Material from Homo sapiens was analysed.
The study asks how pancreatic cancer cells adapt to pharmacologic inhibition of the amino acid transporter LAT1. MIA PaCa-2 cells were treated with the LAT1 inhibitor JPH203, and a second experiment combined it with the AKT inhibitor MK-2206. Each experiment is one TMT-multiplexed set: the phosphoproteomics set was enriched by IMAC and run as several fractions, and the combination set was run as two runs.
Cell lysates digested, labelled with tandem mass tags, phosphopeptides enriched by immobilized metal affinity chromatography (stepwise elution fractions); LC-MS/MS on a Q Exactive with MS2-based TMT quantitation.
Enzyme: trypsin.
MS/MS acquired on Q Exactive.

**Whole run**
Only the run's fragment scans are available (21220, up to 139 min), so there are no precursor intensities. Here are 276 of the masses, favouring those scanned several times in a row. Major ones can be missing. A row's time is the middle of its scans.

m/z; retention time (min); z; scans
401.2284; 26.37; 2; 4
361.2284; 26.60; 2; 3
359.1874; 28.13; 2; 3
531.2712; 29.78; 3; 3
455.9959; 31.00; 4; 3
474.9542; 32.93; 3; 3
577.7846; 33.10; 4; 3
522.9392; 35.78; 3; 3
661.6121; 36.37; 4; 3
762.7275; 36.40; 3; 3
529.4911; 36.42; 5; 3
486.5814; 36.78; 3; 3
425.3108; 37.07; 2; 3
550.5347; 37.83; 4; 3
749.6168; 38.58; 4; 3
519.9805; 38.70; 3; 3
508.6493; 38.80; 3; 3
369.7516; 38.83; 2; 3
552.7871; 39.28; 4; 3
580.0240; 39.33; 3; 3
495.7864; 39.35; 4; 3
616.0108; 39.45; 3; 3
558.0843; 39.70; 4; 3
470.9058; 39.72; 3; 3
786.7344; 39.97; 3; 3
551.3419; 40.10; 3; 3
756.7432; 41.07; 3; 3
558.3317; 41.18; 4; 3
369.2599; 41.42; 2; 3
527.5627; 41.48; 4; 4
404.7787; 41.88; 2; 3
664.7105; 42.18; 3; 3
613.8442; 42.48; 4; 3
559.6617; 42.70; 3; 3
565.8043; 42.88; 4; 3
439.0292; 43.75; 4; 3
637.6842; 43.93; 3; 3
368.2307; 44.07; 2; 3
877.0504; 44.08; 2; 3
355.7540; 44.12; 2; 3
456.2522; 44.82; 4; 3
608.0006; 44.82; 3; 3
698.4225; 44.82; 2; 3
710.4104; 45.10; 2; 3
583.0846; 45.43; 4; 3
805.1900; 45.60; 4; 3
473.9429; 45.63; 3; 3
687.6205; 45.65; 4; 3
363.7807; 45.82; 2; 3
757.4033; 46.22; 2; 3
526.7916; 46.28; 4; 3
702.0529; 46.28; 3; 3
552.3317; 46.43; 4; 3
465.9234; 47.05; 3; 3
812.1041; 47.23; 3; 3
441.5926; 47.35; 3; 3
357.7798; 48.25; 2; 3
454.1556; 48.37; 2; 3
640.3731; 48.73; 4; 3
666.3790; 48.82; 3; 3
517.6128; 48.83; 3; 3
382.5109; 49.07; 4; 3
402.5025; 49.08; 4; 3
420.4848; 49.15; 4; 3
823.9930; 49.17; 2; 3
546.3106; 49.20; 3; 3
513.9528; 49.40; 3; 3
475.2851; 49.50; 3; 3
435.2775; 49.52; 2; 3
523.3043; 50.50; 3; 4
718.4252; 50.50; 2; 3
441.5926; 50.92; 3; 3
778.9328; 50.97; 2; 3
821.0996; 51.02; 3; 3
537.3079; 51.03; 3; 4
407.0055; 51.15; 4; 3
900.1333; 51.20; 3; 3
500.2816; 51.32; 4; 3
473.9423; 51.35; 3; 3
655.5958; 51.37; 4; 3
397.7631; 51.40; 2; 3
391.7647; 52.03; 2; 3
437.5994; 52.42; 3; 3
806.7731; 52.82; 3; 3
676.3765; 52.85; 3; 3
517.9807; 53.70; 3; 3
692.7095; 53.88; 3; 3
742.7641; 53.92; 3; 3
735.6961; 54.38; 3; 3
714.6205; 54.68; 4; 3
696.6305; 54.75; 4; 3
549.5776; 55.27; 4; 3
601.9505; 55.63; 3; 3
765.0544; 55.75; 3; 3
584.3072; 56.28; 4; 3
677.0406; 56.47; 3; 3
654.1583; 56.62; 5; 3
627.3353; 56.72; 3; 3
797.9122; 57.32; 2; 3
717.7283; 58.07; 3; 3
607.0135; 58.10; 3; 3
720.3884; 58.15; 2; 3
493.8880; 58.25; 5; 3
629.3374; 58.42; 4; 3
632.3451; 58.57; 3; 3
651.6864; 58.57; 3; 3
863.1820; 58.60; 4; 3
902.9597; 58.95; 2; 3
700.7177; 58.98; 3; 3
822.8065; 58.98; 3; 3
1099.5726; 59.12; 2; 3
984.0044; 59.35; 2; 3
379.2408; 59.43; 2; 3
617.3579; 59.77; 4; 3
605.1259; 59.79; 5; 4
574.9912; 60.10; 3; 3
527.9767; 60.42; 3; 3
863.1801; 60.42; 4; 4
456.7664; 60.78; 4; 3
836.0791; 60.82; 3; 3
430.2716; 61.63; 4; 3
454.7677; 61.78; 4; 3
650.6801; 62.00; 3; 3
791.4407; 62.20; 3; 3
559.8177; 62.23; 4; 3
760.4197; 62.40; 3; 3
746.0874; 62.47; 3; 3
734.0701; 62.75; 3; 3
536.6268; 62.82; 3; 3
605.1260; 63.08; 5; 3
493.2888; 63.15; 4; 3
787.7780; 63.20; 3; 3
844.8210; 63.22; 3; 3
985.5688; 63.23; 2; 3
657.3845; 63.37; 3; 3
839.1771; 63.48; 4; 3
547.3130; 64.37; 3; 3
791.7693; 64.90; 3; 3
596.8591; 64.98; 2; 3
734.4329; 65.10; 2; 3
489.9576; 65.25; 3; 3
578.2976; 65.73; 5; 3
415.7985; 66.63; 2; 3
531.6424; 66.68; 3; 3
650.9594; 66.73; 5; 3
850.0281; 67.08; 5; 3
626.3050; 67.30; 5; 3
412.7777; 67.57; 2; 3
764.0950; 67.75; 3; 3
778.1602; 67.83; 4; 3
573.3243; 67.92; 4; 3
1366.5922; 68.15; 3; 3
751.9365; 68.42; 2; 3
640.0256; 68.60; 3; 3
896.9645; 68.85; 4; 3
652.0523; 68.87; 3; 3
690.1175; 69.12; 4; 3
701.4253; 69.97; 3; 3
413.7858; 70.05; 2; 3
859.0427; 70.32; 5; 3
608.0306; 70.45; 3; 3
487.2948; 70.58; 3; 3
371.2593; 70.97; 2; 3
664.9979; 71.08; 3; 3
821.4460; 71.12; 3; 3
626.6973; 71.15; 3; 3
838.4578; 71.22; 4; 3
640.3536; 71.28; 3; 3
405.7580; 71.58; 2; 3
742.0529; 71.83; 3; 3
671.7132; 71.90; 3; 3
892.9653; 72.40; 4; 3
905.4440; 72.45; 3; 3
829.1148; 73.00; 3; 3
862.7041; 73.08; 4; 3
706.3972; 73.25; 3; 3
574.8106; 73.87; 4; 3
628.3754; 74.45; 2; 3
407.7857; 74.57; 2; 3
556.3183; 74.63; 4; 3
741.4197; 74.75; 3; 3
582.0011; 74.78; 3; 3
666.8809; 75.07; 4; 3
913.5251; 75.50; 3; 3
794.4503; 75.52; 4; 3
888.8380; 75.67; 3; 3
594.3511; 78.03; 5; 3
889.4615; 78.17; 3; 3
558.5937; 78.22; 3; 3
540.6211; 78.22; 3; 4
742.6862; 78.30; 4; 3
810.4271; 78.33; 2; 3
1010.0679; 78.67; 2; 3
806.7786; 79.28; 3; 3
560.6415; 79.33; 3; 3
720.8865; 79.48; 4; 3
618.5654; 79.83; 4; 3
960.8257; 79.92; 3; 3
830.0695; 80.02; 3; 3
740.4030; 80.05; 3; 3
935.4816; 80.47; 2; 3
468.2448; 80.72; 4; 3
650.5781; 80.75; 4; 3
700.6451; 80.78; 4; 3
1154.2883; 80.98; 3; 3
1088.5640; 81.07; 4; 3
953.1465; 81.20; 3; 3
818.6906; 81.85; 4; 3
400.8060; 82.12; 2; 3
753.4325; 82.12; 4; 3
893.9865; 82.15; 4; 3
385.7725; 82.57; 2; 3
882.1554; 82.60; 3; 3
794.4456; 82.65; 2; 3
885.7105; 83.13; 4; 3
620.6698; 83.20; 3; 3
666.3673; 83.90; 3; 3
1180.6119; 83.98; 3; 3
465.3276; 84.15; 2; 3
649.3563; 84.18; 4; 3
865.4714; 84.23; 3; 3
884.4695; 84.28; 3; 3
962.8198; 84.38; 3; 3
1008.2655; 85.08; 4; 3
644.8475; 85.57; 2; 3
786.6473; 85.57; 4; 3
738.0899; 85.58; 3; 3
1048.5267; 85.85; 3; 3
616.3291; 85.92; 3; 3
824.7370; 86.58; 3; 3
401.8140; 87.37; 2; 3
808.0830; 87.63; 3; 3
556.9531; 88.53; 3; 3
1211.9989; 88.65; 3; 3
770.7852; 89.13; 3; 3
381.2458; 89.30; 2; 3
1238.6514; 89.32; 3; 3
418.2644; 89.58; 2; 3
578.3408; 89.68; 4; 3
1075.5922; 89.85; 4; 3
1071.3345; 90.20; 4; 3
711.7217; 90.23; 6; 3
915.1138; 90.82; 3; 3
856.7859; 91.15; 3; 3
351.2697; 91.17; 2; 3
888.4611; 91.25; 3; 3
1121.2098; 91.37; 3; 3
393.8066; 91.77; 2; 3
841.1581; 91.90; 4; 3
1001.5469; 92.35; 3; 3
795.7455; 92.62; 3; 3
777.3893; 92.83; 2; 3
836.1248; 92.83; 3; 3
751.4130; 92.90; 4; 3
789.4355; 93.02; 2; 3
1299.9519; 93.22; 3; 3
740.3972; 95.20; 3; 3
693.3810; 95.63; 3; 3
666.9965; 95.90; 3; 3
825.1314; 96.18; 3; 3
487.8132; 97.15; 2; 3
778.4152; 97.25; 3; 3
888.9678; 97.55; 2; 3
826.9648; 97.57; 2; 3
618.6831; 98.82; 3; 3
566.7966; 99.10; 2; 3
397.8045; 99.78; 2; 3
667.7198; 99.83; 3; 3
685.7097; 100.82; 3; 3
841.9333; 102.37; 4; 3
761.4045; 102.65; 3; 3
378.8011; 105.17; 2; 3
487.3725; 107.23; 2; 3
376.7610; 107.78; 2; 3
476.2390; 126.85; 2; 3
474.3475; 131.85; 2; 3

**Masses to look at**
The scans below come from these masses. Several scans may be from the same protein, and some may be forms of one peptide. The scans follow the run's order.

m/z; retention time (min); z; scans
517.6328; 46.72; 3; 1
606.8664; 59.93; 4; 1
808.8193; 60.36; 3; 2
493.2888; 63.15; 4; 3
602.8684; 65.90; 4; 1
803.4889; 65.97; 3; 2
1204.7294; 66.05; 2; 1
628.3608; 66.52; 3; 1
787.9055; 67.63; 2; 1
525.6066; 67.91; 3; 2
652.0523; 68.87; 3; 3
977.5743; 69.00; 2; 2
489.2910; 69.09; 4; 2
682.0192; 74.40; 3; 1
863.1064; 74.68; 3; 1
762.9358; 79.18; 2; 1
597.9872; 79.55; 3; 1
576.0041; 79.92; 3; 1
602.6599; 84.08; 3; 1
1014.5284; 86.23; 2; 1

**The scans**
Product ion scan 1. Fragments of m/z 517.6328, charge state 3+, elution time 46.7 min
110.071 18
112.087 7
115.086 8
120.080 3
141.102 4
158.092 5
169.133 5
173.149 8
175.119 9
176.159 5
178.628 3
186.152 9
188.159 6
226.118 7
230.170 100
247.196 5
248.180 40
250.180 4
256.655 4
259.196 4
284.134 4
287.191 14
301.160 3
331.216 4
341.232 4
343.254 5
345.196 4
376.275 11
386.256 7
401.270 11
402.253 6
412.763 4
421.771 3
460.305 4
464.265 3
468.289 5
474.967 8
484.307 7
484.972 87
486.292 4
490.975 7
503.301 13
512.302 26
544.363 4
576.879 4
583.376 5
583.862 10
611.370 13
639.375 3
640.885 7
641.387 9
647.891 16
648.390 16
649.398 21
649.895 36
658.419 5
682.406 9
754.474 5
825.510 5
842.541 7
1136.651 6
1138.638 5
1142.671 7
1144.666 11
Assigned peaks:
175.12,y1 +R
287.19,b1 +(tmt)-G
512.30,b3 +PQ
611.37,b4 +V
682.41,b5 +A
576.88,b7^2 +LK(tmt)
158.09,y1-17
301.16,y3-98
658.42,y4-98
386.26,y5-98^2
842.54,y6-98
421.77,y6-98^2
583.86,y9-98^2
259.20,a1
484.31,a3
583.38,a4
484.97,prec-98^3
112.09,imm(R-17)
230.17,intact tag
Interpretation: (tmt)-GPQVALK(tmt)GS(ph)R 99%
Protein: Neuroblast differentiation-associated protein AHNAK (AHNAK, Q09666)

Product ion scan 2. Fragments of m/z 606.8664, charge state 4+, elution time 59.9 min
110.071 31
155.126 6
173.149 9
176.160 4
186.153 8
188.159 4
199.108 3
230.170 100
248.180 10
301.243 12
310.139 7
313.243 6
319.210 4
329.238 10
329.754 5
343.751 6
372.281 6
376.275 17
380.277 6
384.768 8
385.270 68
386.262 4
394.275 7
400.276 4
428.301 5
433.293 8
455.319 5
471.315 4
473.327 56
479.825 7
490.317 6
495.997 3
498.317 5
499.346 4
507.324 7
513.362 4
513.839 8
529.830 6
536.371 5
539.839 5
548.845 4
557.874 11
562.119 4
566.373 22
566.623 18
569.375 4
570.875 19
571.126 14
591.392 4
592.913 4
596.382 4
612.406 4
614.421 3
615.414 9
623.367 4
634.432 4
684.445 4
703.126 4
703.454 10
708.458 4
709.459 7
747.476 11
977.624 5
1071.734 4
Assigned peaks:
376.28,y1 +K(tmt)
473.33,y2 +P
479.83,y4^2 +QK(tmt)
1071.73,y5 +I
536.37,y5^2
592.91,y6^2 +I
329.24,b1 +(tmt)-V
343.75,b2^2 +K(tmt)
455.32,y2-18
471.32,y4-17^2
385.27,b3-98^2
498.32,b5-98^2
301.24,a1
230.17,intact tag
Interpretation: (tmt)-VK(tmt)T(ph)PEM(ox)IIQK(tmt)PK(tmt) 99%
Protein: Neuroblast differentiation-associated protein AHNAK (AHNAK, Q09666)

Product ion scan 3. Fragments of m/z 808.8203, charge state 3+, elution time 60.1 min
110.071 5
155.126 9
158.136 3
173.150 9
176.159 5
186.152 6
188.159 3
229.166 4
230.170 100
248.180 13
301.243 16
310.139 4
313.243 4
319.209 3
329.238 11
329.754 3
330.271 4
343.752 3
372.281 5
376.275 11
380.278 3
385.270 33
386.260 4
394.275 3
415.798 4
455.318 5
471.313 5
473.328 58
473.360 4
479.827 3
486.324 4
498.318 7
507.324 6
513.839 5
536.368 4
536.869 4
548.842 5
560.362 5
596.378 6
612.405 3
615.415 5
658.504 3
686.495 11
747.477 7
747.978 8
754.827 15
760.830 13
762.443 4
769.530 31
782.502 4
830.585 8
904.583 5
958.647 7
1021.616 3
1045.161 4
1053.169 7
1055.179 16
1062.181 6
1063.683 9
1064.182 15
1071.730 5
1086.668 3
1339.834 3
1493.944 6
Same neutral mass as scan 2, in a different charge state and at about the same time. Recurring here: scan 2's b1, b2^2, y1, y2, y4^2, y5 and y5^2.
Assigned peaks:
376.28,y1 +K(tmt)
473.33,y2 +P
830.59,y3 +K(tmt)
415.80,y3^2
958.65,y4 +Q
479.83,y4^2
1071.73,y5 +I
536.37,y5^2
329.24,b1 +(tmt)-V
686.50,b2 +K(tmt)
343.75,b2^2
455.32,y2-18
471.31,y4-17^2
1493.94,y9-64
769.53,b3-98
385.27,b3-98^2
498.32,b5-98^2
301.24,a1
658.50,a2
230.17,intact tag
536.87,y5^2 13C
Interpretation: (tmt)-VK(tmt)T(ph)PEM(ox)IIQK(tmt)PK(tmt) 99%
Protein: Neuroblast differentiation-associated protein AHNAK (AHNAK, Q09666)

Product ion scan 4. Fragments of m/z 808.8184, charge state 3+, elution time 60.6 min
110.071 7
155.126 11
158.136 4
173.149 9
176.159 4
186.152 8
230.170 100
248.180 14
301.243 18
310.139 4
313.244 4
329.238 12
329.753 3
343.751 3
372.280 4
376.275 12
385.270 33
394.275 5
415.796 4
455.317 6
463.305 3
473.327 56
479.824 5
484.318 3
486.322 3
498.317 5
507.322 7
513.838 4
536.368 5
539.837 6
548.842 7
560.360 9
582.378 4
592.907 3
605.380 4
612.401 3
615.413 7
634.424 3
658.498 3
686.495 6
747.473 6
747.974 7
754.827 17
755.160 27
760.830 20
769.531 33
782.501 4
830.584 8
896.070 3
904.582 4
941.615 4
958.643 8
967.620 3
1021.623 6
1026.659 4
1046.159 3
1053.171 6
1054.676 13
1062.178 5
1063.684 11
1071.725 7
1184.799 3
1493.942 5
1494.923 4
The same neutral mass as scan 2, in a different charge state. The peaks in common include that scan's b1, b2^2, y1, y2, y4^2, y5, y5^2 and y6^2.
Assigned peaks:
376.28,y1 +K(tmt)
473.33,y2 +P
830.58,y3 +K(tmt)
415.80,y3^2
958.64,y4 +Q
479.82,y4^2
1071.73,y5 +I
536.37,y5^2
1184.80,y6 +I
592.91,y6^2
329.24,b1 +(tmt)-V
686.50,b2 +K(tmt)
343.75,b2^2
455.32,y2-18
941.62,y4-17
1493.94,y9-64
769.53,b3-98
385.27,b3-98^2
498.32,b5-98^2
301.24,a1
658.50,a2
230.17,intact tag
Interpretation: (tmt)-VK(tmt)T(ph)PEM(ox)IIQK(tmt)PK(tmt) 99%
Protein: Neuroblast differentiation-associated protein AHNAK (AHNAK, Q09666)

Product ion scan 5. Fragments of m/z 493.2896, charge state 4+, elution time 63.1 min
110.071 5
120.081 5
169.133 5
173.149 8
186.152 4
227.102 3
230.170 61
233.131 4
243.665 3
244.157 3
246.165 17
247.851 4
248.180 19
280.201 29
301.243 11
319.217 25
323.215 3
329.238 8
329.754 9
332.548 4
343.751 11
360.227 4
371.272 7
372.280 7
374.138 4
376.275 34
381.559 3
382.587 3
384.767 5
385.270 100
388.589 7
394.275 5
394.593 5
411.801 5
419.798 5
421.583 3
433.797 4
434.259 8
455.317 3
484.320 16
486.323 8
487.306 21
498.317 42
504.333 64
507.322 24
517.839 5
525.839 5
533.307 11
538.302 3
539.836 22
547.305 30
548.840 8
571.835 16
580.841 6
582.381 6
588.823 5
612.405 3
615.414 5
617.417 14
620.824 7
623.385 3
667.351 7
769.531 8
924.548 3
Against scan 4, this peptide measures about 454.30 Da lighter. The peaks in common include that scan's b1, b2^2 and y1. Moved by the same mass: that scan's y4 to 504.33 (y2 here), y5 to 617.42 (y3 here).
Assigned peaks:
376.28,y1 +K(tmt)
504.33,y2 +Q
617.42,y3 +I
329.24,b1 +(tmt)-V
343.75,b2^2 +K(tmt)
434.26,b3^2 +T(ph)
547.31,b5^2 +PE
620.82,b6^2 +M(ox)
486.32,y2-18
487.31,y2-17
244.16,y2-17^2
769.53,b3-98
385.27,b3-98^2
433.80,b4-98^2
498.32,b5-98^2
538.30,b5-18^2
571.84,b6-98^2
301.24,a1
227.10,int(PE)
374.14,int(PEM(ox))
230.17,intact tag
Interpretation: (tmt)-VK(tmt)T(ph)PEM(ox)IIQK(tmt) 99%
Protein: Neuroblast differentiation-associated protein AHNAK (AHNAK, Q09666)

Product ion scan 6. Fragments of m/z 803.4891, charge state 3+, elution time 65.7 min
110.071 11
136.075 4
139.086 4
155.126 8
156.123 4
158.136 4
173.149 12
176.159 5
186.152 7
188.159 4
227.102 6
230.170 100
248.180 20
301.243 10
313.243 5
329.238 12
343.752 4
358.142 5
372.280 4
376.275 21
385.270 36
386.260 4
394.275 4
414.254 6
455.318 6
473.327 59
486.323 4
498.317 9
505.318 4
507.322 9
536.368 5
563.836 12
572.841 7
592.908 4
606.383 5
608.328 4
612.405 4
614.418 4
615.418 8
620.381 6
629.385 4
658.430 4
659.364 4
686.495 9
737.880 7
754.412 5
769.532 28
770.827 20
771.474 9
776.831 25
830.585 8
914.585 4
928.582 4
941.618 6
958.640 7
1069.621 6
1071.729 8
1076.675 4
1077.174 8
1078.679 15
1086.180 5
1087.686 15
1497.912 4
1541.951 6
Against scan 4, the neutral mass is about 15.99 Da lighter. Shared peaks include scan 4's b2^2, y1, y2, y3, y4, y5, y5^2 and y6^2.
Assigned peaks:
376.28,y1 +K(tmt)
473.33,y2 +P
830.59,y3 +K(tmt)
958.64,y4 +Q
1071.73,y5 +I
536.37,y5^2
592.91,y6^2 +I
658.43,y7^2 +M
1541.95,y9 +PE
771.47,y9^2
329.24,b1 +(tmt)-V
686.50,b2 +K(tmt)
343.75,b2^2
455.32,y2-18
941.62,y4-17
769.53,b3-98
385.27,b3-98^2
498.32,b5-98^2
563.84,b6-98^2
620.38,b7-98^2
301.24,a1
770.83,prec-98^3
227.10,int(PE)
358.14,int(PEM)
486.32,int(QK(tmt))
230.17,intact tag
Interpretation: (tmt)-VK(tmt)T(ph)PEMIIQK(tmt)PK(tmt) 99%
Protein: Neuroblast differentiation-associated protein AHNAK (AHNAK, Q09666)

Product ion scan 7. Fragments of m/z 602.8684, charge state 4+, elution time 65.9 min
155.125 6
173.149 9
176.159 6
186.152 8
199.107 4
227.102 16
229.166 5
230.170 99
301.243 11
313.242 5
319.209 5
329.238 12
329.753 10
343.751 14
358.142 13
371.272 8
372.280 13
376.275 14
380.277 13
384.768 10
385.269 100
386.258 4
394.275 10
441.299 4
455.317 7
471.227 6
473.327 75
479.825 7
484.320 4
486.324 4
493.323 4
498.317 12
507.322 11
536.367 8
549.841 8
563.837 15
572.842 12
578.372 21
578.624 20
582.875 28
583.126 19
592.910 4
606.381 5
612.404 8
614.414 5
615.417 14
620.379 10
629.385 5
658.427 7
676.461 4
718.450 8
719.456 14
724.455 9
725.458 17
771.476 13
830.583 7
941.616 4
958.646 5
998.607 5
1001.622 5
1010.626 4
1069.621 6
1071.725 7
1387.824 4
Same neutral mass as scan 6, at another charge and at about the same time. The peaks in common include that scan's y2, y3, y4, y5, y5^2, y6^2, y7^2 and y9^2.
Assigned peaks:
376.28,y1 +K(tmt)
473.33,y2 +P
830.58,y3 +K(tmt)
958.65,y4 +Q
479.83,y4^2
1071.73,y5 +I
536.37,y5^2
592.91,y6^2 +I
658.43,y7^2 +M
771.48,y9^2 +PE
329.24,b1 +(tmt)-V
343.75,b2^2 +K(tmt)
455.32,y2-18
941.62,y4-17
385.27,b3-98^2
498.32,b5-98^2
563.84,b6-98^2
620.38,b7-98^2
301.24,a1
578.37,prec-98^4
199.11,int(PE-28)
227.10,int(PE)
358.14,int(PEM)
471.23,int(PEMI)
486.32,int(QK(tmt))
230.17,intact tag
578.62,prec-98^4 13C
Interpretation: (tmt)-VK(tmt)T(ph)PEMIIQK(tmt)PK(tmt) 99%
Protein: Neuroblast differentiation-associated protein AHNAK (AHNAK, Q09666)

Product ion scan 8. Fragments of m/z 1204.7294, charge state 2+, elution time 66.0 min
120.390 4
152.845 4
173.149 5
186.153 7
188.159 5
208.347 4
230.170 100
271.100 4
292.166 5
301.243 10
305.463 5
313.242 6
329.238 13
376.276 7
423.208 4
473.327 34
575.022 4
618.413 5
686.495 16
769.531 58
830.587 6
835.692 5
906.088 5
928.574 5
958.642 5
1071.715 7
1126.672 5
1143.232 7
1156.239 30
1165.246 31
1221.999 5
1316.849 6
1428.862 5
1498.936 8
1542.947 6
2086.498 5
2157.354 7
The same neutral mass as scan 7, at another charge and at about the same time. The peaks in common include scan 7's b1, y1, y2, y3, y4 and y5.
Assigned peaks:
376.28,y1 +K(tmt)
473.33,y2 +P
830.59,y3 +K(tmt)
958.64,y4 +Q
1071.72,y5 +I
329.24,b1 +(tmt)-V
686.50,b2 +K(tmt)
769.53,b3-98
1126.67,b6-98
301.24,a1
230.17,intact tag
Interpretation: (tmt)-VK(tmt)T(ph)PEMIIQK(tmt)PK(tmt) 99%
Protein: Neuroblast differentiation-associated protein AHNAK (AHNAK, Q09666)

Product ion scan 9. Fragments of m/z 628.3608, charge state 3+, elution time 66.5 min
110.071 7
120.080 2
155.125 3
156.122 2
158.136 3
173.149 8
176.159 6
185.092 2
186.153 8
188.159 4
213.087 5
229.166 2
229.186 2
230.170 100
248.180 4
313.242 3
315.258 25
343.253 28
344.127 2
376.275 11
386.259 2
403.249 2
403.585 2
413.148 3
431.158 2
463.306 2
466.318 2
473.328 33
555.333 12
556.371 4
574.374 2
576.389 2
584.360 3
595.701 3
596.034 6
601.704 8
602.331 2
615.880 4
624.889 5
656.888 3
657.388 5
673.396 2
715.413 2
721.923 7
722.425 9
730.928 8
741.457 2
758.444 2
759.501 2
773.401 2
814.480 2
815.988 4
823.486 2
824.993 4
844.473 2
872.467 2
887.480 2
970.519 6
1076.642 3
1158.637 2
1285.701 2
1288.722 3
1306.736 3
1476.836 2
Assigned peaks:
376.28,y1 +K(tmt)
473.33,y2 +P
574.37,y3 +T
466.32,y4^2 +K(tmt)
343.25,b1 +(tmt)-L
555.33,b3 +PD
615.88,y7-98^2
673.40,y8-98^2
721.92,y9-98^2
656.89,b8-98^2
315.26,a1
595.70,prec-98^3
344.13,int(PDM)
230.17,intact tag
596.03,prec-98^3 13C
657.39,b8-98^2 13C
722.43,y9-98^2 13C
Interpretation: (tmt)-LPDMS(ph)VK(tmt)TPK(tmt) 55%; alternatively (tmt)-LPDMSVK(tmt)T(ph)PK(tmt) 45%
Same sequence; the site is what is uncertain.
Protein: Neuroblast differentiation-associated protein AHNAK (AHNAK, Q09666)

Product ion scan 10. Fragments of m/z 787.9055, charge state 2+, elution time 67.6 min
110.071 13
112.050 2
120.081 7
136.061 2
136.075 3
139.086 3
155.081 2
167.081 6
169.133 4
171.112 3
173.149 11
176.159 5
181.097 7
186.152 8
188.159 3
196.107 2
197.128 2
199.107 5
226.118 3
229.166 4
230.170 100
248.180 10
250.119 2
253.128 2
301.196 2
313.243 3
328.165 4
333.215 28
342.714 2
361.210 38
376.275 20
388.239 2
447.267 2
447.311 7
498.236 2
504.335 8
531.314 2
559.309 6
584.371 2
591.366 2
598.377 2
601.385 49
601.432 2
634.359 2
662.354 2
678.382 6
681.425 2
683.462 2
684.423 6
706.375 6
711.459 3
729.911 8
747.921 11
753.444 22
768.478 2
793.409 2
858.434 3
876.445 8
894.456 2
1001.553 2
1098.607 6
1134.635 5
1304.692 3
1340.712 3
Assigned peaks:
376.28,y1 +K(tmt)
447.31,y2 +A
504.34,y3 +G
601.39,y4 +P
361.21,b1 +(tmt)-M
559.31,b3 +PT
706.38,b4 +F
793.41,b5 +S
684.42,y5-98
342.71,y5-98^2
876.45,b6-98
333.22,a1
531.31,a3
678.38,a4
226.12,int(PGA)
120.08,imm(F)
230.17,intact tag
Interpretation: (tmt)-MPTFST(ph)PGAK(tmt) 99%
Protein: Neuroblast differentiation-associated protein AHNAK (AHNAK, Q09666)

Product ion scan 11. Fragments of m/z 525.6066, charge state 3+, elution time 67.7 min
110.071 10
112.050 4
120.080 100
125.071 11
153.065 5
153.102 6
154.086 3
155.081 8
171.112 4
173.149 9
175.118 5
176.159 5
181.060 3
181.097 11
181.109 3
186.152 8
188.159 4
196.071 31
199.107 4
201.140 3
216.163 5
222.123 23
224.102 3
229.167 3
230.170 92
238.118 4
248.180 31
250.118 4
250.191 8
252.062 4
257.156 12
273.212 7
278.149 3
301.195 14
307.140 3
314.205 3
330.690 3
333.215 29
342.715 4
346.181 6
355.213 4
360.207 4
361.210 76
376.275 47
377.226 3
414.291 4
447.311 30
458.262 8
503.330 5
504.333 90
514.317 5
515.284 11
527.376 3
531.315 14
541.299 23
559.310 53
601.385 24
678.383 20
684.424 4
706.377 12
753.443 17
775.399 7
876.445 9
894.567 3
The same neutral mass as scan 10, at another charge and at about the same time. Shared peaks include that scan's b1, b3, b4, y1, y2, y3 and y4.
Assigned peaks:
376.28,y1 +K(tmt)
447.31,y2 +A
504.33,y3 +G
601.39,y4 +P
301.20,y4^2
361.21,b1 +(tmt)-M
458.26,b2 +P
559.31,b3 +T
706.38,b4 +F
684.42,y5-98
342.72,y5-98^2
541.30,b3-18
775.40,b5-18
876.45,b6-98
333.22,a1
531.32,a3
678.38,a4
155.08,int(PG)
171.11,int(PT-28)
181.10,int(PT-18)
199.11,int(PT)
120.08,imm(F)
230.17,intact tag
Interpretation: (tmt)-MPTFST(ph)PGAK(tmt) 85%; alternatively (tmt)-MPTFS(ph)TPGAK(tmt) 15%
Same sequence; the site is what is uncertain.
Protein: Neuroblast differentiation-associated protein AHNAK (AHNAK, Q09666)

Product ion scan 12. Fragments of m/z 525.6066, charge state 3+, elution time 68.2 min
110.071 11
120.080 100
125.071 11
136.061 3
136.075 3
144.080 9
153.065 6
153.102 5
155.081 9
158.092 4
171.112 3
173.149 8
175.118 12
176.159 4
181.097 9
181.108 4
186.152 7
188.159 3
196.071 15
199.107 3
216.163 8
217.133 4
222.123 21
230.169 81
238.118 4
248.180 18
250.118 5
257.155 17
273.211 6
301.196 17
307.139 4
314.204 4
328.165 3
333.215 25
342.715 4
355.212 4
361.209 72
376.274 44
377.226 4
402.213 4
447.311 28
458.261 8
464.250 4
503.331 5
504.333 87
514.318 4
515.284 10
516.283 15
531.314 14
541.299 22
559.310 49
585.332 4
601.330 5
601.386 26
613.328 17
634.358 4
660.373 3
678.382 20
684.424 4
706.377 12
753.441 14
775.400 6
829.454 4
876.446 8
The same precursor as scan 11. Recurring here: scan 11's b2, b3, b4, y1, y2, y3, y4 and y4^2.
Assigned peaks:
376.27,y1 +K(tmt)
447.31,y2 +A
504.33,y3 +G
601.39,y4 +P
301.20,y4^2
361.21,b1 +(tmt)-M
458.26,b2 +P
559.31,b3 +T
706.38,b4 +F
684.42,y5-98
342.72,y5-98^2
541.30,b3-18
775.40,b5-18
876.45,b6-98
333.22,a1
531.31,a3
678.38,a4
155.08,int(PG)
171.11,int(PT-28)
181.10,int(PT-18)
199.11,int(PT)
120.08,imm(F)
230.17,intact tag
Interpretation: (tmt)-MPTFST(ph)PGAK(tmt) 85%; alternatively (tmt)-MPTFS(ph)TPGAK(tmt) 10%
Same sequence; the site is what is uncertain.
Protein: Neuroblast differentiation-associated protein AHNAK (AHNAK, Q09666)

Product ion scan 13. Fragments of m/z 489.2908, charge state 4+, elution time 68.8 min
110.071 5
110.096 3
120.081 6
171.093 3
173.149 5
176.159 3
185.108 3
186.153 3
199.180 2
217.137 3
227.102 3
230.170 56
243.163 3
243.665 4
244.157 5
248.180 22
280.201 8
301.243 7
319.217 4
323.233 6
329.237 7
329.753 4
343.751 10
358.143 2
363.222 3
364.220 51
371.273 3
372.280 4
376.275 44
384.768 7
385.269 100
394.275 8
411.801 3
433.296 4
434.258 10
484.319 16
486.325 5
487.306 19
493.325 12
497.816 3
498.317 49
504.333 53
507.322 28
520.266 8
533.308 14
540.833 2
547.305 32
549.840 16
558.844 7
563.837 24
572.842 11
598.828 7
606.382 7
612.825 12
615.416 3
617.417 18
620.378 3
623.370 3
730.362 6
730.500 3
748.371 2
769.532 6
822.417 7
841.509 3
Against scan 5, this peptide measures about 16.00 Da lighter. Shared peaks include scan 5's b1, b2^2, b3^2, b5^2, y1, y2 and y3. Shifted by that mass, divided by the ion's charge: that scan's b6^2 to 612.83.
Assigned peaks:
376.28,y1 +K(tmt)
504.33,y2 +Q
617.42,y3 +I
730.50,y4 +I
329.24,b1 +(tmt)-V
343.75,b2^2 +K(tmt)
434.26,b3^2 +T(ph)
547.31,b5^2 +PE
612.83,b6^2 +M
486.33,y2-18
487.31,y2-17
244.16,y2-17^2
769.53,b3-98
385.27,b3-98^2
498.32,b5-98^2
563.84,b6-98^2
620.38,b7-98^2
301.24,a1
227.10,int(PE)
358.14,int(PEM)
230.17,intact tag
Interpretation: (tmt)-VK(tmt)T(ph)PEMIIQK(tmt) 99%
Protein: Neuroblast differentiation-associated protein AHNAK (AHNAK, Q09666)

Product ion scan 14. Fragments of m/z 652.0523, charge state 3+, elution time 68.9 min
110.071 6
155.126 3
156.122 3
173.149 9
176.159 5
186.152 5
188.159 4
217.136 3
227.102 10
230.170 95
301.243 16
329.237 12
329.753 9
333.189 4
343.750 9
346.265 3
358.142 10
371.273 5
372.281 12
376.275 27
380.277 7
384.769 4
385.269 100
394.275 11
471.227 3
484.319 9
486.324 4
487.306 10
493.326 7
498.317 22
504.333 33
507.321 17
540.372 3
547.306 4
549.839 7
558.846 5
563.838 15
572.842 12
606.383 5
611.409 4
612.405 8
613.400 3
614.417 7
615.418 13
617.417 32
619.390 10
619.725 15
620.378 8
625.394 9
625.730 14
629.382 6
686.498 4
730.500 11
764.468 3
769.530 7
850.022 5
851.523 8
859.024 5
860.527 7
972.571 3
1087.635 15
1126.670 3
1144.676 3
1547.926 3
Same neutral mass as scan 13, at another charge and at about the same time. Recurring here: that scan's b1, b2^2, b5^2, y1, y2, y3 and y4.
Assigned peaks:
376.28,y1 +K(tmt)
504.33,y2 +Q
617.42,y3 +I
730.50,y4 +I
1087.64,y7 +PEM
329.24,b1 +(tmt)-V
686.50,b2 +K(tmt)
343.75,b2^2
547.31,b5^2 +T(ph)PE
486.32,y2-18
487.31,y2-17
972.57,y6-18
764.47,y9-98^2
769.53,b3-98
385.27,b3-98^2
498.32,b5-98^2
1126.67,b6-98
563.84,b6-98^2
620.38,b7-98^2
301.24,a1
619.39,prec-98^3
227.10,int(PE)
358.14,int(PEM)
471.23,int(PEMI)
230.17,intact tag
619.73,prec-98^3 13C
Interpretation: (tmt)-VK(tmt)T(ph)PEMIIQK(tmt) 99%
Protein: Neuroblast differentiation-associated protein AHNAK (AHNAK, Q09666)

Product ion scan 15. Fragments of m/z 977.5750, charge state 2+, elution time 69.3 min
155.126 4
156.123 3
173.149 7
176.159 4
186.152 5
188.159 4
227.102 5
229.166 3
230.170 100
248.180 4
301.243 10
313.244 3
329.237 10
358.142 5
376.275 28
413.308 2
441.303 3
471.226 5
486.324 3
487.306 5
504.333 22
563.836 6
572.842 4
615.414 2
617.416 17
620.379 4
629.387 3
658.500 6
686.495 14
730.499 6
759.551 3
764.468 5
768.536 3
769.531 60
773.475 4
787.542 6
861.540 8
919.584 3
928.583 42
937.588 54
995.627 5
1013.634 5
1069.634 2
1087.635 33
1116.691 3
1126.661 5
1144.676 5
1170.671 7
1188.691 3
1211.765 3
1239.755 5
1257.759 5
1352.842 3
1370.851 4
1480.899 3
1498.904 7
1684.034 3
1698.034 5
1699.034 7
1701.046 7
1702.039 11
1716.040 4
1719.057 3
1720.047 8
Same neutral mass as scan 14, at another charge and at about the same time. Recurring here: scan 14's b1, b2, y1, y2, y3, y4 and y7.
Assigned peaks:
376.28,y1 +K(tmt)
504.33,y2 +Q
617.42,y3 +I
730.50,y4 +I
861.54,y5 +M
1087.64,y7 +PE
329.24,b1 +(tmt)-V
686.50,b2 +K(tmt)
486.32,y2-18
487.31,y2-17
1170.67,y8-98
764.47,y9-98^2
769.53,b3-98
995.63,b5-98
1126.66,b6-98
563.84,b6-98^2
1239.76,b7-98
620.38,b7-98^2
1352.84,b8-98
1480.90,b9-98
301.24,a1
658.50,a2
928.58,prec-98^2
227.10,int(PE)
358.14,int(PEM)
471.23,int(PEMI)
230.17,intact tag
Interpretation: (tmt)-VK(tmt)T(ph)PEMIIQK(tmt) 99%
Protein: Neuroblast differentiation-associated protein AHNAK (AHNAK, Q09666)

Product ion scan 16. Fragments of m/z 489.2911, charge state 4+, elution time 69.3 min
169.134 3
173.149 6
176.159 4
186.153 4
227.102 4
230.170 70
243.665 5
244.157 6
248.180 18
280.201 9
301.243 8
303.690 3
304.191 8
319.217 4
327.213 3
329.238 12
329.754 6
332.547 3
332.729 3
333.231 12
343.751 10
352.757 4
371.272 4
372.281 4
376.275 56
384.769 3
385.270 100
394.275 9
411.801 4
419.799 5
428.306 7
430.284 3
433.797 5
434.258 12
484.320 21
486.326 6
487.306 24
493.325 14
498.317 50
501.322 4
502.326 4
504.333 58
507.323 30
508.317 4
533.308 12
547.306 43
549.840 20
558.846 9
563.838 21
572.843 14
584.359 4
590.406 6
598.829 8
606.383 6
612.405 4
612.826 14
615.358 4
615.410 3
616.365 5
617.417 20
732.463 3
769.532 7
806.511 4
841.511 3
The same neutral mass as scan 15, at another charge and at about the same time. Shared peaks include that scan's b1, y1, y2 and y3.
Assigned peaks:
376.28,y1 +K(tmt)
504.33,y2 +Q
617.42,y3 +I
329.24,b1 +(tmt)-V
343.75,b2^2 +K(tmt)
434.26,b3^2 +T(ph)
547.31,b5^2 +PE
612.83,b6^2 +M
486.33,y2-18
487.31,y2-17
244.16,y2-17^2
769.53,b3-98
385.27,b3-98^2
433.80,b4-98^2
498.32,b5-98^2
563.84,b6-98^2
301.24,a1
227.10,int(PE)
230.17,intact tag
Interpretation: (tmt)-VK(tmt)T(ph)PEMIIQK(tmt) 99%
Protein: Neuroblast differentiation-associated protein AHNAK (AHNAK, Q09666)

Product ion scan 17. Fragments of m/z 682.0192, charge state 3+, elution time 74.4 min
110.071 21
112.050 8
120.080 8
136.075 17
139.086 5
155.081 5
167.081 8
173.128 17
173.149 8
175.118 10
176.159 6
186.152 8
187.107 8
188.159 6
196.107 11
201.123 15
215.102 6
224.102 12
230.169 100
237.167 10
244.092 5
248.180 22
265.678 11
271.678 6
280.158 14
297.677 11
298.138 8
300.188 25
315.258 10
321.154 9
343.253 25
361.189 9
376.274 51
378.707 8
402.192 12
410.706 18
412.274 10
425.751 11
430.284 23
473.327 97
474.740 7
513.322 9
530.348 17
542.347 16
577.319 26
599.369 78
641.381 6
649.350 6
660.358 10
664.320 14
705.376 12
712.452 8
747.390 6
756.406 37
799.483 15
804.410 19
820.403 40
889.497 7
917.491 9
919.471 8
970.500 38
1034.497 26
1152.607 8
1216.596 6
Assigned peaks:
376.27,y1 +K(tmt)
473.33,y2 +P
237.17,y2^2
343.25,b1 +(tmt)-I
430.28,b2 +S
577.32,b3 +M(ox)
705.38,b4 +Q
820.40,b5 +D
919.47,b6 +V
1034.50,b7 +D
542.35,y3-98
271.68,y3-98^2
599.37,y4-98
300.19,y4-98^2
712.45,y5-98
799.48,y6-98
412.27,b2-18
513.32,b3-64
641.38,b4-64
756.41,b5-64
970.50,b7-64
1216.60,b9-18
315.26,a1
173.13,int(LS-28)
187.11,int(DV-28)
201.12,int(LS)
215.10,int(DV)
244.09,int(QD)
230.17,intact tag
Interpretation: (tmt)-ISM(ox)QDVDLSLGS(ph)PK(tmt) 99%
Protein: Neuroblast differentiation-associated protein AHNAK (AHNAK, Q09666)

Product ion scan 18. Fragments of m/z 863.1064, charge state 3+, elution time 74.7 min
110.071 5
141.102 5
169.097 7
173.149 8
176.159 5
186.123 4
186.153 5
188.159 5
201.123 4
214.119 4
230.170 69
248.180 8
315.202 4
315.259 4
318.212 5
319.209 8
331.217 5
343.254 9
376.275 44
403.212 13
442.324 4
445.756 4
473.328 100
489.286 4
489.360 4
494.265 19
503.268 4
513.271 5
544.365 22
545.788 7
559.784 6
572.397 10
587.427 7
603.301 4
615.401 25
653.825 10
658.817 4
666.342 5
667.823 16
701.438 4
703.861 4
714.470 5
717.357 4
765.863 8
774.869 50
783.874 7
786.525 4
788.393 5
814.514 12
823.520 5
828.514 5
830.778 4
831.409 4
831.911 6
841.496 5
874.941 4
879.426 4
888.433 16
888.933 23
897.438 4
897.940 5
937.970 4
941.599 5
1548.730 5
Assigned peaks:
376.28,y1 +K(tmt)
473.33,y2 +P
544.37,y3 +A
615.40,y4 +A
714.47,y5 +V
828.51,y6 +N
941.60,y7 +L
331.22,b1 +(tmt)-T
489.29,b3 +GT
403.21,b5^2 +C(cam)R
788.39,b5-17
494.27,b7-98^2
559.78,b8-98^2
603.30,b9-98^2
667.82,b10-98^2
717.36,b11-98^2
1548.73,b12-98
774.87,b12-98^2
831.41,b13-98^2
888.43,b14-98^2
937.97,b15-98^2
141.10,int(AP-28)
169.10,int(AP)
186.12,int(NV-28)
214.12,int(NV)
230.17,intact tag
831.91,b13-98^2 13C
888.93,b14-98^2 13C
Interpretation: (tmt)-TGTC(cam)RIS(ph)MSEVDLNVAAPK(tmt) 98%
Protein: Neuroblast differentiation-associated protein AHNAK (AHNAK, Q09666)

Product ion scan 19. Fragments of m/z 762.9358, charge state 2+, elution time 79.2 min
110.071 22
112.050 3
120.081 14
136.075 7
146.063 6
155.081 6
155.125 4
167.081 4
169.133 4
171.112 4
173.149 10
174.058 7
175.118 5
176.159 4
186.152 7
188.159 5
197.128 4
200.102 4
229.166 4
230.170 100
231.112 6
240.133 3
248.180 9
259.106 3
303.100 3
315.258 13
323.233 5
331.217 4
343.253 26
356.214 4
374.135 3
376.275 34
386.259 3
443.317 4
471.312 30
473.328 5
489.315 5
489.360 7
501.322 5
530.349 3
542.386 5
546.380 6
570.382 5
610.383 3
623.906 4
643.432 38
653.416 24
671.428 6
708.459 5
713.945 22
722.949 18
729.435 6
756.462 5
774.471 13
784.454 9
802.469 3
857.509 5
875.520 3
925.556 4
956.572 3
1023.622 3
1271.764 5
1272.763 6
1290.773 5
Assigned peaks:
376.28,y1 +K(tmt)
489.36,y2 +I
546.38,y3 +G
643.43,y4 +P
774.47,y5 +M
343.25,b1 +(tmt)-L
471.31,b2 +Q
570.38,b3 +V
857.51,y6-98
956.57,y7-98
653.42,b4-98
784.45,b5-98
315.26,a1
443.32,a2
542.39,a3
713.95,prec-98^2
155.08,int(PG)
171.11,int(GI)
230.17,intact tag
Interpretation: (tmt)-LQVT(ph)MPGIK(tmt) 99%
Protein: Neuroblast differentiation-associated protein AHNAK (AHNAK, Q09666)

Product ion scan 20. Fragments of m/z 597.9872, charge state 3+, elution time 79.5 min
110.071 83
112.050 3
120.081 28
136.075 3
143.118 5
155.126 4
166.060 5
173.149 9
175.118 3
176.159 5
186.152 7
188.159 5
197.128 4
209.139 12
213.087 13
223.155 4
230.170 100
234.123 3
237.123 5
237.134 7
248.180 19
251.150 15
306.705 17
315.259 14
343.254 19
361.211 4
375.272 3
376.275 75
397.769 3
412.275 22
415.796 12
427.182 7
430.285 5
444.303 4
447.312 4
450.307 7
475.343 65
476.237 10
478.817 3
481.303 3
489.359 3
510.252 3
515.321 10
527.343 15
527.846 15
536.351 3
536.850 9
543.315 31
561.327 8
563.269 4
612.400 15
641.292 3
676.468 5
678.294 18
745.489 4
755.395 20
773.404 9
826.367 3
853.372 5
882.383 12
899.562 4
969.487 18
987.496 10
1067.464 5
Assigned peaks:
376.28,y1 +K(tmt)
475.34,y2 +V
612.40,y3 +H
306.71,y3^2
343.25,b1 +(tmt)-I
510.25,b2 +S(ph)
641.29,b3 +M
853.37,b5 +PD
1067.46,b7 +VD
412.28,b2-98
543.32,b3-98
755.40,b5-98
969.49,b7-98
315.26,a1
209.14,int(HV-28)
213.09,int(PD)
223.16,int(LH-28)
237.13,int(HV)
251.15,int(LH)
427.18,int(PDVD)
110.07,imm(H)
230.17,intact tag
Interpretation: (tmt)-IS(ph)MPDVDLHVK(tmt) 99%
Protein: Neuroblast differentiation-associated protein AHNAK (AHNAK, Q09666)

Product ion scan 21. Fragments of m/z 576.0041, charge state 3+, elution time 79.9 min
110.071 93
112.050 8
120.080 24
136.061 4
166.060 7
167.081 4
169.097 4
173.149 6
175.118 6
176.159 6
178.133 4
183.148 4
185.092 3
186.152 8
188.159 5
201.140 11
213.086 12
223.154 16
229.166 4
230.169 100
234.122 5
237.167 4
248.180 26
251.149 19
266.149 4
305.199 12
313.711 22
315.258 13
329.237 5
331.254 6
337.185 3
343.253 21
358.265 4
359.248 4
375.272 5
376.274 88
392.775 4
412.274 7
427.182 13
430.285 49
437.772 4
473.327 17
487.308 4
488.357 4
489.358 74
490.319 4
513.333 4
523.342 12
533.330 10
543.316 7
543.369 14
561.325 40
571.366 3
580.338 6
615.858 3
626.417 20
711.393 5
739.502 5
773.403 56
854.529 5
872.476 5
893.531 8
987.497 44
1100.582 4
Assigned peaks:
376.27,y1 +K(tmt)
489.36,y2 +L
626.42,y3 +H
313.71,y3^2
739.50,y4 +L
854.53,y5 +D
343.25,b1 +(tmt)-I
430.29,b2 +S
561.33,b3 +M
773.40,b5 +PD
872.48,b6 +V
987.50,b7 +D
1100.58,b8 +L
358.27,y1-18
359.25,y1-17
305.20,y3-17^2
412.27,b2-18
543.32,b3-18
315.26,a1
533.33,a3
185.09,int(PD-28)
213.09,int(PD)
223.15,int(LH-28)
251.15,int(LH)
427.18,int(PDVD)
110.07,imm(H)
230.17,intact tag
Interpretation: (tmt)-ISMPDVDLHLK(tmt) 99%
Protein: Neuroblast differentiation-associated protein AHNAK (AHNAK, Q09666)

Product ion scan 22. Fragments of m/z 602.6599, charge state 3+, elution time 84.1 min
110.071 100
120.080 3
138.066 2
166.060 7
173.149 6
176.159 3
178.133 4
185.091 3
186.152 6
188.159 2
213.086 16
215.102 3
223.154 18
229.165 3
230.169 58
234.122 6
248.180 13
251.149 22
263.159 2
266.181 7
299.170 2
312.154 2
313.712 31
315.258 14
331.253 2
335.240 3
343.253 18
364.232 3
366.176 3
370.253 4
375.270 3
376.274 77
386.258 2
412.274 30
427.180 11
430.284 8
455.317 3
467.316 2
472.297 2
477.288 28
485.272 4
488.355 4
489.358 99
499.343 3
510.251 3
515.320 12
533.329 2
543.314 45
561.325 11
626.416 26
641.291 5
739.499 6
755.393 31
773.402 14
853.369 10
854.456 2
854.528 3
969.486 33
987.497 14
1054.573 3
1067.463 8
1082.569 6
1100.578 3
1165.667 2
Relative to scan 21, the neutral mass is about 79.97 Da heavier. The peaks in common include that scan's b1, y1, y2, y3, y3^2, y4 and y5. Shifted by that mass: scan 21's b2 to 510.25, b3 to 641.29, b5 to 853.37, b7 to 1067.46.
Assigned peaks:
376.27,y1 +K(tmt)
489.36,y2 +L
626.42,y3 +H
313.71,y3^2
739.50,y4 +L
370.25,y4^2
854.53,y5 +D
1165.67,y8 +PDV
343.25,b1 +(tmt)-I
510.25,b2 +S(ph)
641.29,b3 +M
853.37,b5 +PD
1067.46,b7 +VD
412.27,b2-98
543.31,b3-98
755.39,b5-98
854.46,b6-98
969.49,b7-98
1082.57,b8-98
315.26,a1
185.09,int(PD-28)
213.09,int(PD)
215.10,int(DV)
223.15,int(LH-28)
251.15,int(LH)
312.15,int(PDV)
364.23,int(LHL)
366.18,int(DLH)
427.18,int(PDVD)
110.07,imm(H)
230.17,intact tag
Interpretation: (tmt)-IS(ph)MPDVDLHLK(tmt) 99%
Protein: Neuroblast differentiation-associated protein AHNAK (AHNAK, Q09666)

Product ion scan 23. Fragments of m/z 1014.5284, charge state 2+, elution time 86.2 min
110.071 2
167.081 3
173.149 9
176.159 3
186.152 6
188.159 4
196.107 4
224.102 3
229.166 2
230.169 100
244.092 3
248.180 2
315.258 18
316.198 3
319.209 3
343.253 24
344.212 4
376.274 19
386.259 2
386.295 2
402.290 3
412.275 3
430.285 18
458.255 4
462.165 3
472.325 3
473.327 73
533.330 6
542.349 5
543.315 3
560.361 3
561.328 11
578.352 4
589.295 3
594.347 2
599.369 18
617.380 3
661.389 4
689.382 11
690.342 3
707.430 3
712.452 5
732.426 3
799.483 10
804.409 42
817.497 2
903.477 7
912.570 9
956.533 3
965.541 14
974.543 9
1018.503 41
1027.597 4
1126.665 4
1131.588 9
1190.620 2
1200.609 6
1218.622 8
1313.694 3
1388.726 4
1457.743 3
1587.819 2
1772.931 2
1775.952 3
Relative to scan 17, this peptide measures about 15.99 Da lighter. Shared peaks include that scan's b1, b2, y1 and y2. Moved by the same mass: scan 17's b3 to 561.33, b4 to 689.38, b5 to 804.41, b6 to 903.48, b7 to 1018.50.
Assigned peaks:
376.27,y1 +K(tmt)
473.33,y2 +P
343.25,b1 +(tmt)-I
430.29,b2 +S
561.33,b3 +M
689.38,b4 +Q
804.41,b5 +D
903.48,b6 +V
1018.50,b7 +D
1131.59,b8 +L
1218.62,b9 +S
1388.73,b11 +LG
542.35,y3-98
599.37,y4-98
712.45,y5-98
799.48,y6-98
912.57,y7-98
1027.60,y8-98
1126.67,y9-98
1587.82,y13-98
412.28,b2-18
543.32,b3-18
1200.61,b9-18
1313.69,b10-18
1457.74,b12-98
315.26,a1
402.29,a2
533.33,a3
661.39,a4
1190.62,a9
965.54,prec-98^2
244.09,int(QD)
462.17,int(SMQD)
230.17,intact tag
Interpretation: (tmt)-ISMQDVDLSLGS(ph)PK(tmt) 99%
Protein: Neuroblast differentiation-associated protein AHNAK (AHNAK, Q09666)

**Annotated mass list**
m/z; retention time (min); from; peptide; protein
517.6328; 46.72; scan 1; (tmt)-GPQVALK(tmt)GS(ph)R; AHNAK
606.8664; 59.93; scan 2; (tmt)-VK(tmt)T(ph)PEM(ox)IIQK(tmt)PK(tmt); AHNAK
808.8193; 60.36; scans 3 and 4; (tmt)-VK(tmt)T(ph)PEM(ox)IIQK(tmt)PK(tmt); AHNAK
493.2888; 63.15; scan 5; (tmt)-VK(tmt)T(ph)PEM(ox)IIQK(tmt); AHNAK
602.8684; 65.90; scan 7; (tmt)-VK(tmt)T(ph)PEMIIQK(tmt)PK(tmt); AHNAK
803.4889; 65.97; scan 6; (tmt)-VK(tmt)T(ph)PEMIIQK(tmt)PK(tmt); AHNAK
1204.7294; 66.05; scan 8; (tmt)-VK(tmt)T(ph)PEMIIQK(tmt)PK(tmt); AHNAK
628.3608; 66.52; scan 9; (tmt)-LPDMS(ph)VK(tmt)TPK(tmt) (site uncertain); AHNAK
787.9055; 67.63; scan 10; (tmt)-MPTFST(ph)PGAK(tmt); AHNAK
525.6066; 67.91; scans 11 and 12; (tmt)-MPTFST(ph)PGAK(tmt) (site uncertain); AHNAK
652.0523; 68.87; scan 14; (tmt)-VK(tmt)T(ph)PEMIIQK(tmt); AHNAK
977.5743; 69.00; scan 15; (tmt)-VK(tmt)T(ph)PEMIIQK(tmt); AHNAK
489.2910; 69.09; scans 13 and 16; (tmt)-VK(tmt)T(ph)PEMIIQK(tmt); AHNAK
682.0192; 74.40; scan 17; (tmt)-ISM(ox)QDVDLSLGS(ph)PK(tmt); AHNAK
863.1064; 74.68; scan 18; (tmt)-TGTC(cam)RIS(ph)MSEVDLNVAAPK(tmt); AHNAK
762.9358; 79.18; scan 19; (tmt)-LQVT(ph)MPGIK(tmt); AHNAK
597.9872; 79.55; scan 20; (tmt)-IS(ph)MPDVDLHVK(tmt); AHNAK
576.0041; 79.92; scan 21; (tmt)-ISMPDVDLHLK(tmt); AHNAK
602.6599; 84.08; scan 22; (tmt)-IS(ph)MPDVDLHLK(tmt); AHNAK
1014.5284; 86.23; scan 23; (tmt)-ISMQDVDLSLGS(ph)PK(tmt); AHNAK

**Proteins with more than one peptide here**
- Scans 1, 2, 3, 4, 5, 6, 7, 8, 9, 10, 11, 12, 13, 14, 15, 16, 17, 18, 19, 20, 21, 22 and 23: 10 peptides of Neuroblast differentiation-associated protein AHNAK (AHNAK, Q09666). These scans cover residues 244-252, 488-513, 531-540, 564-582, 633-642, 687-707 and 818-828 of its 5890 residues.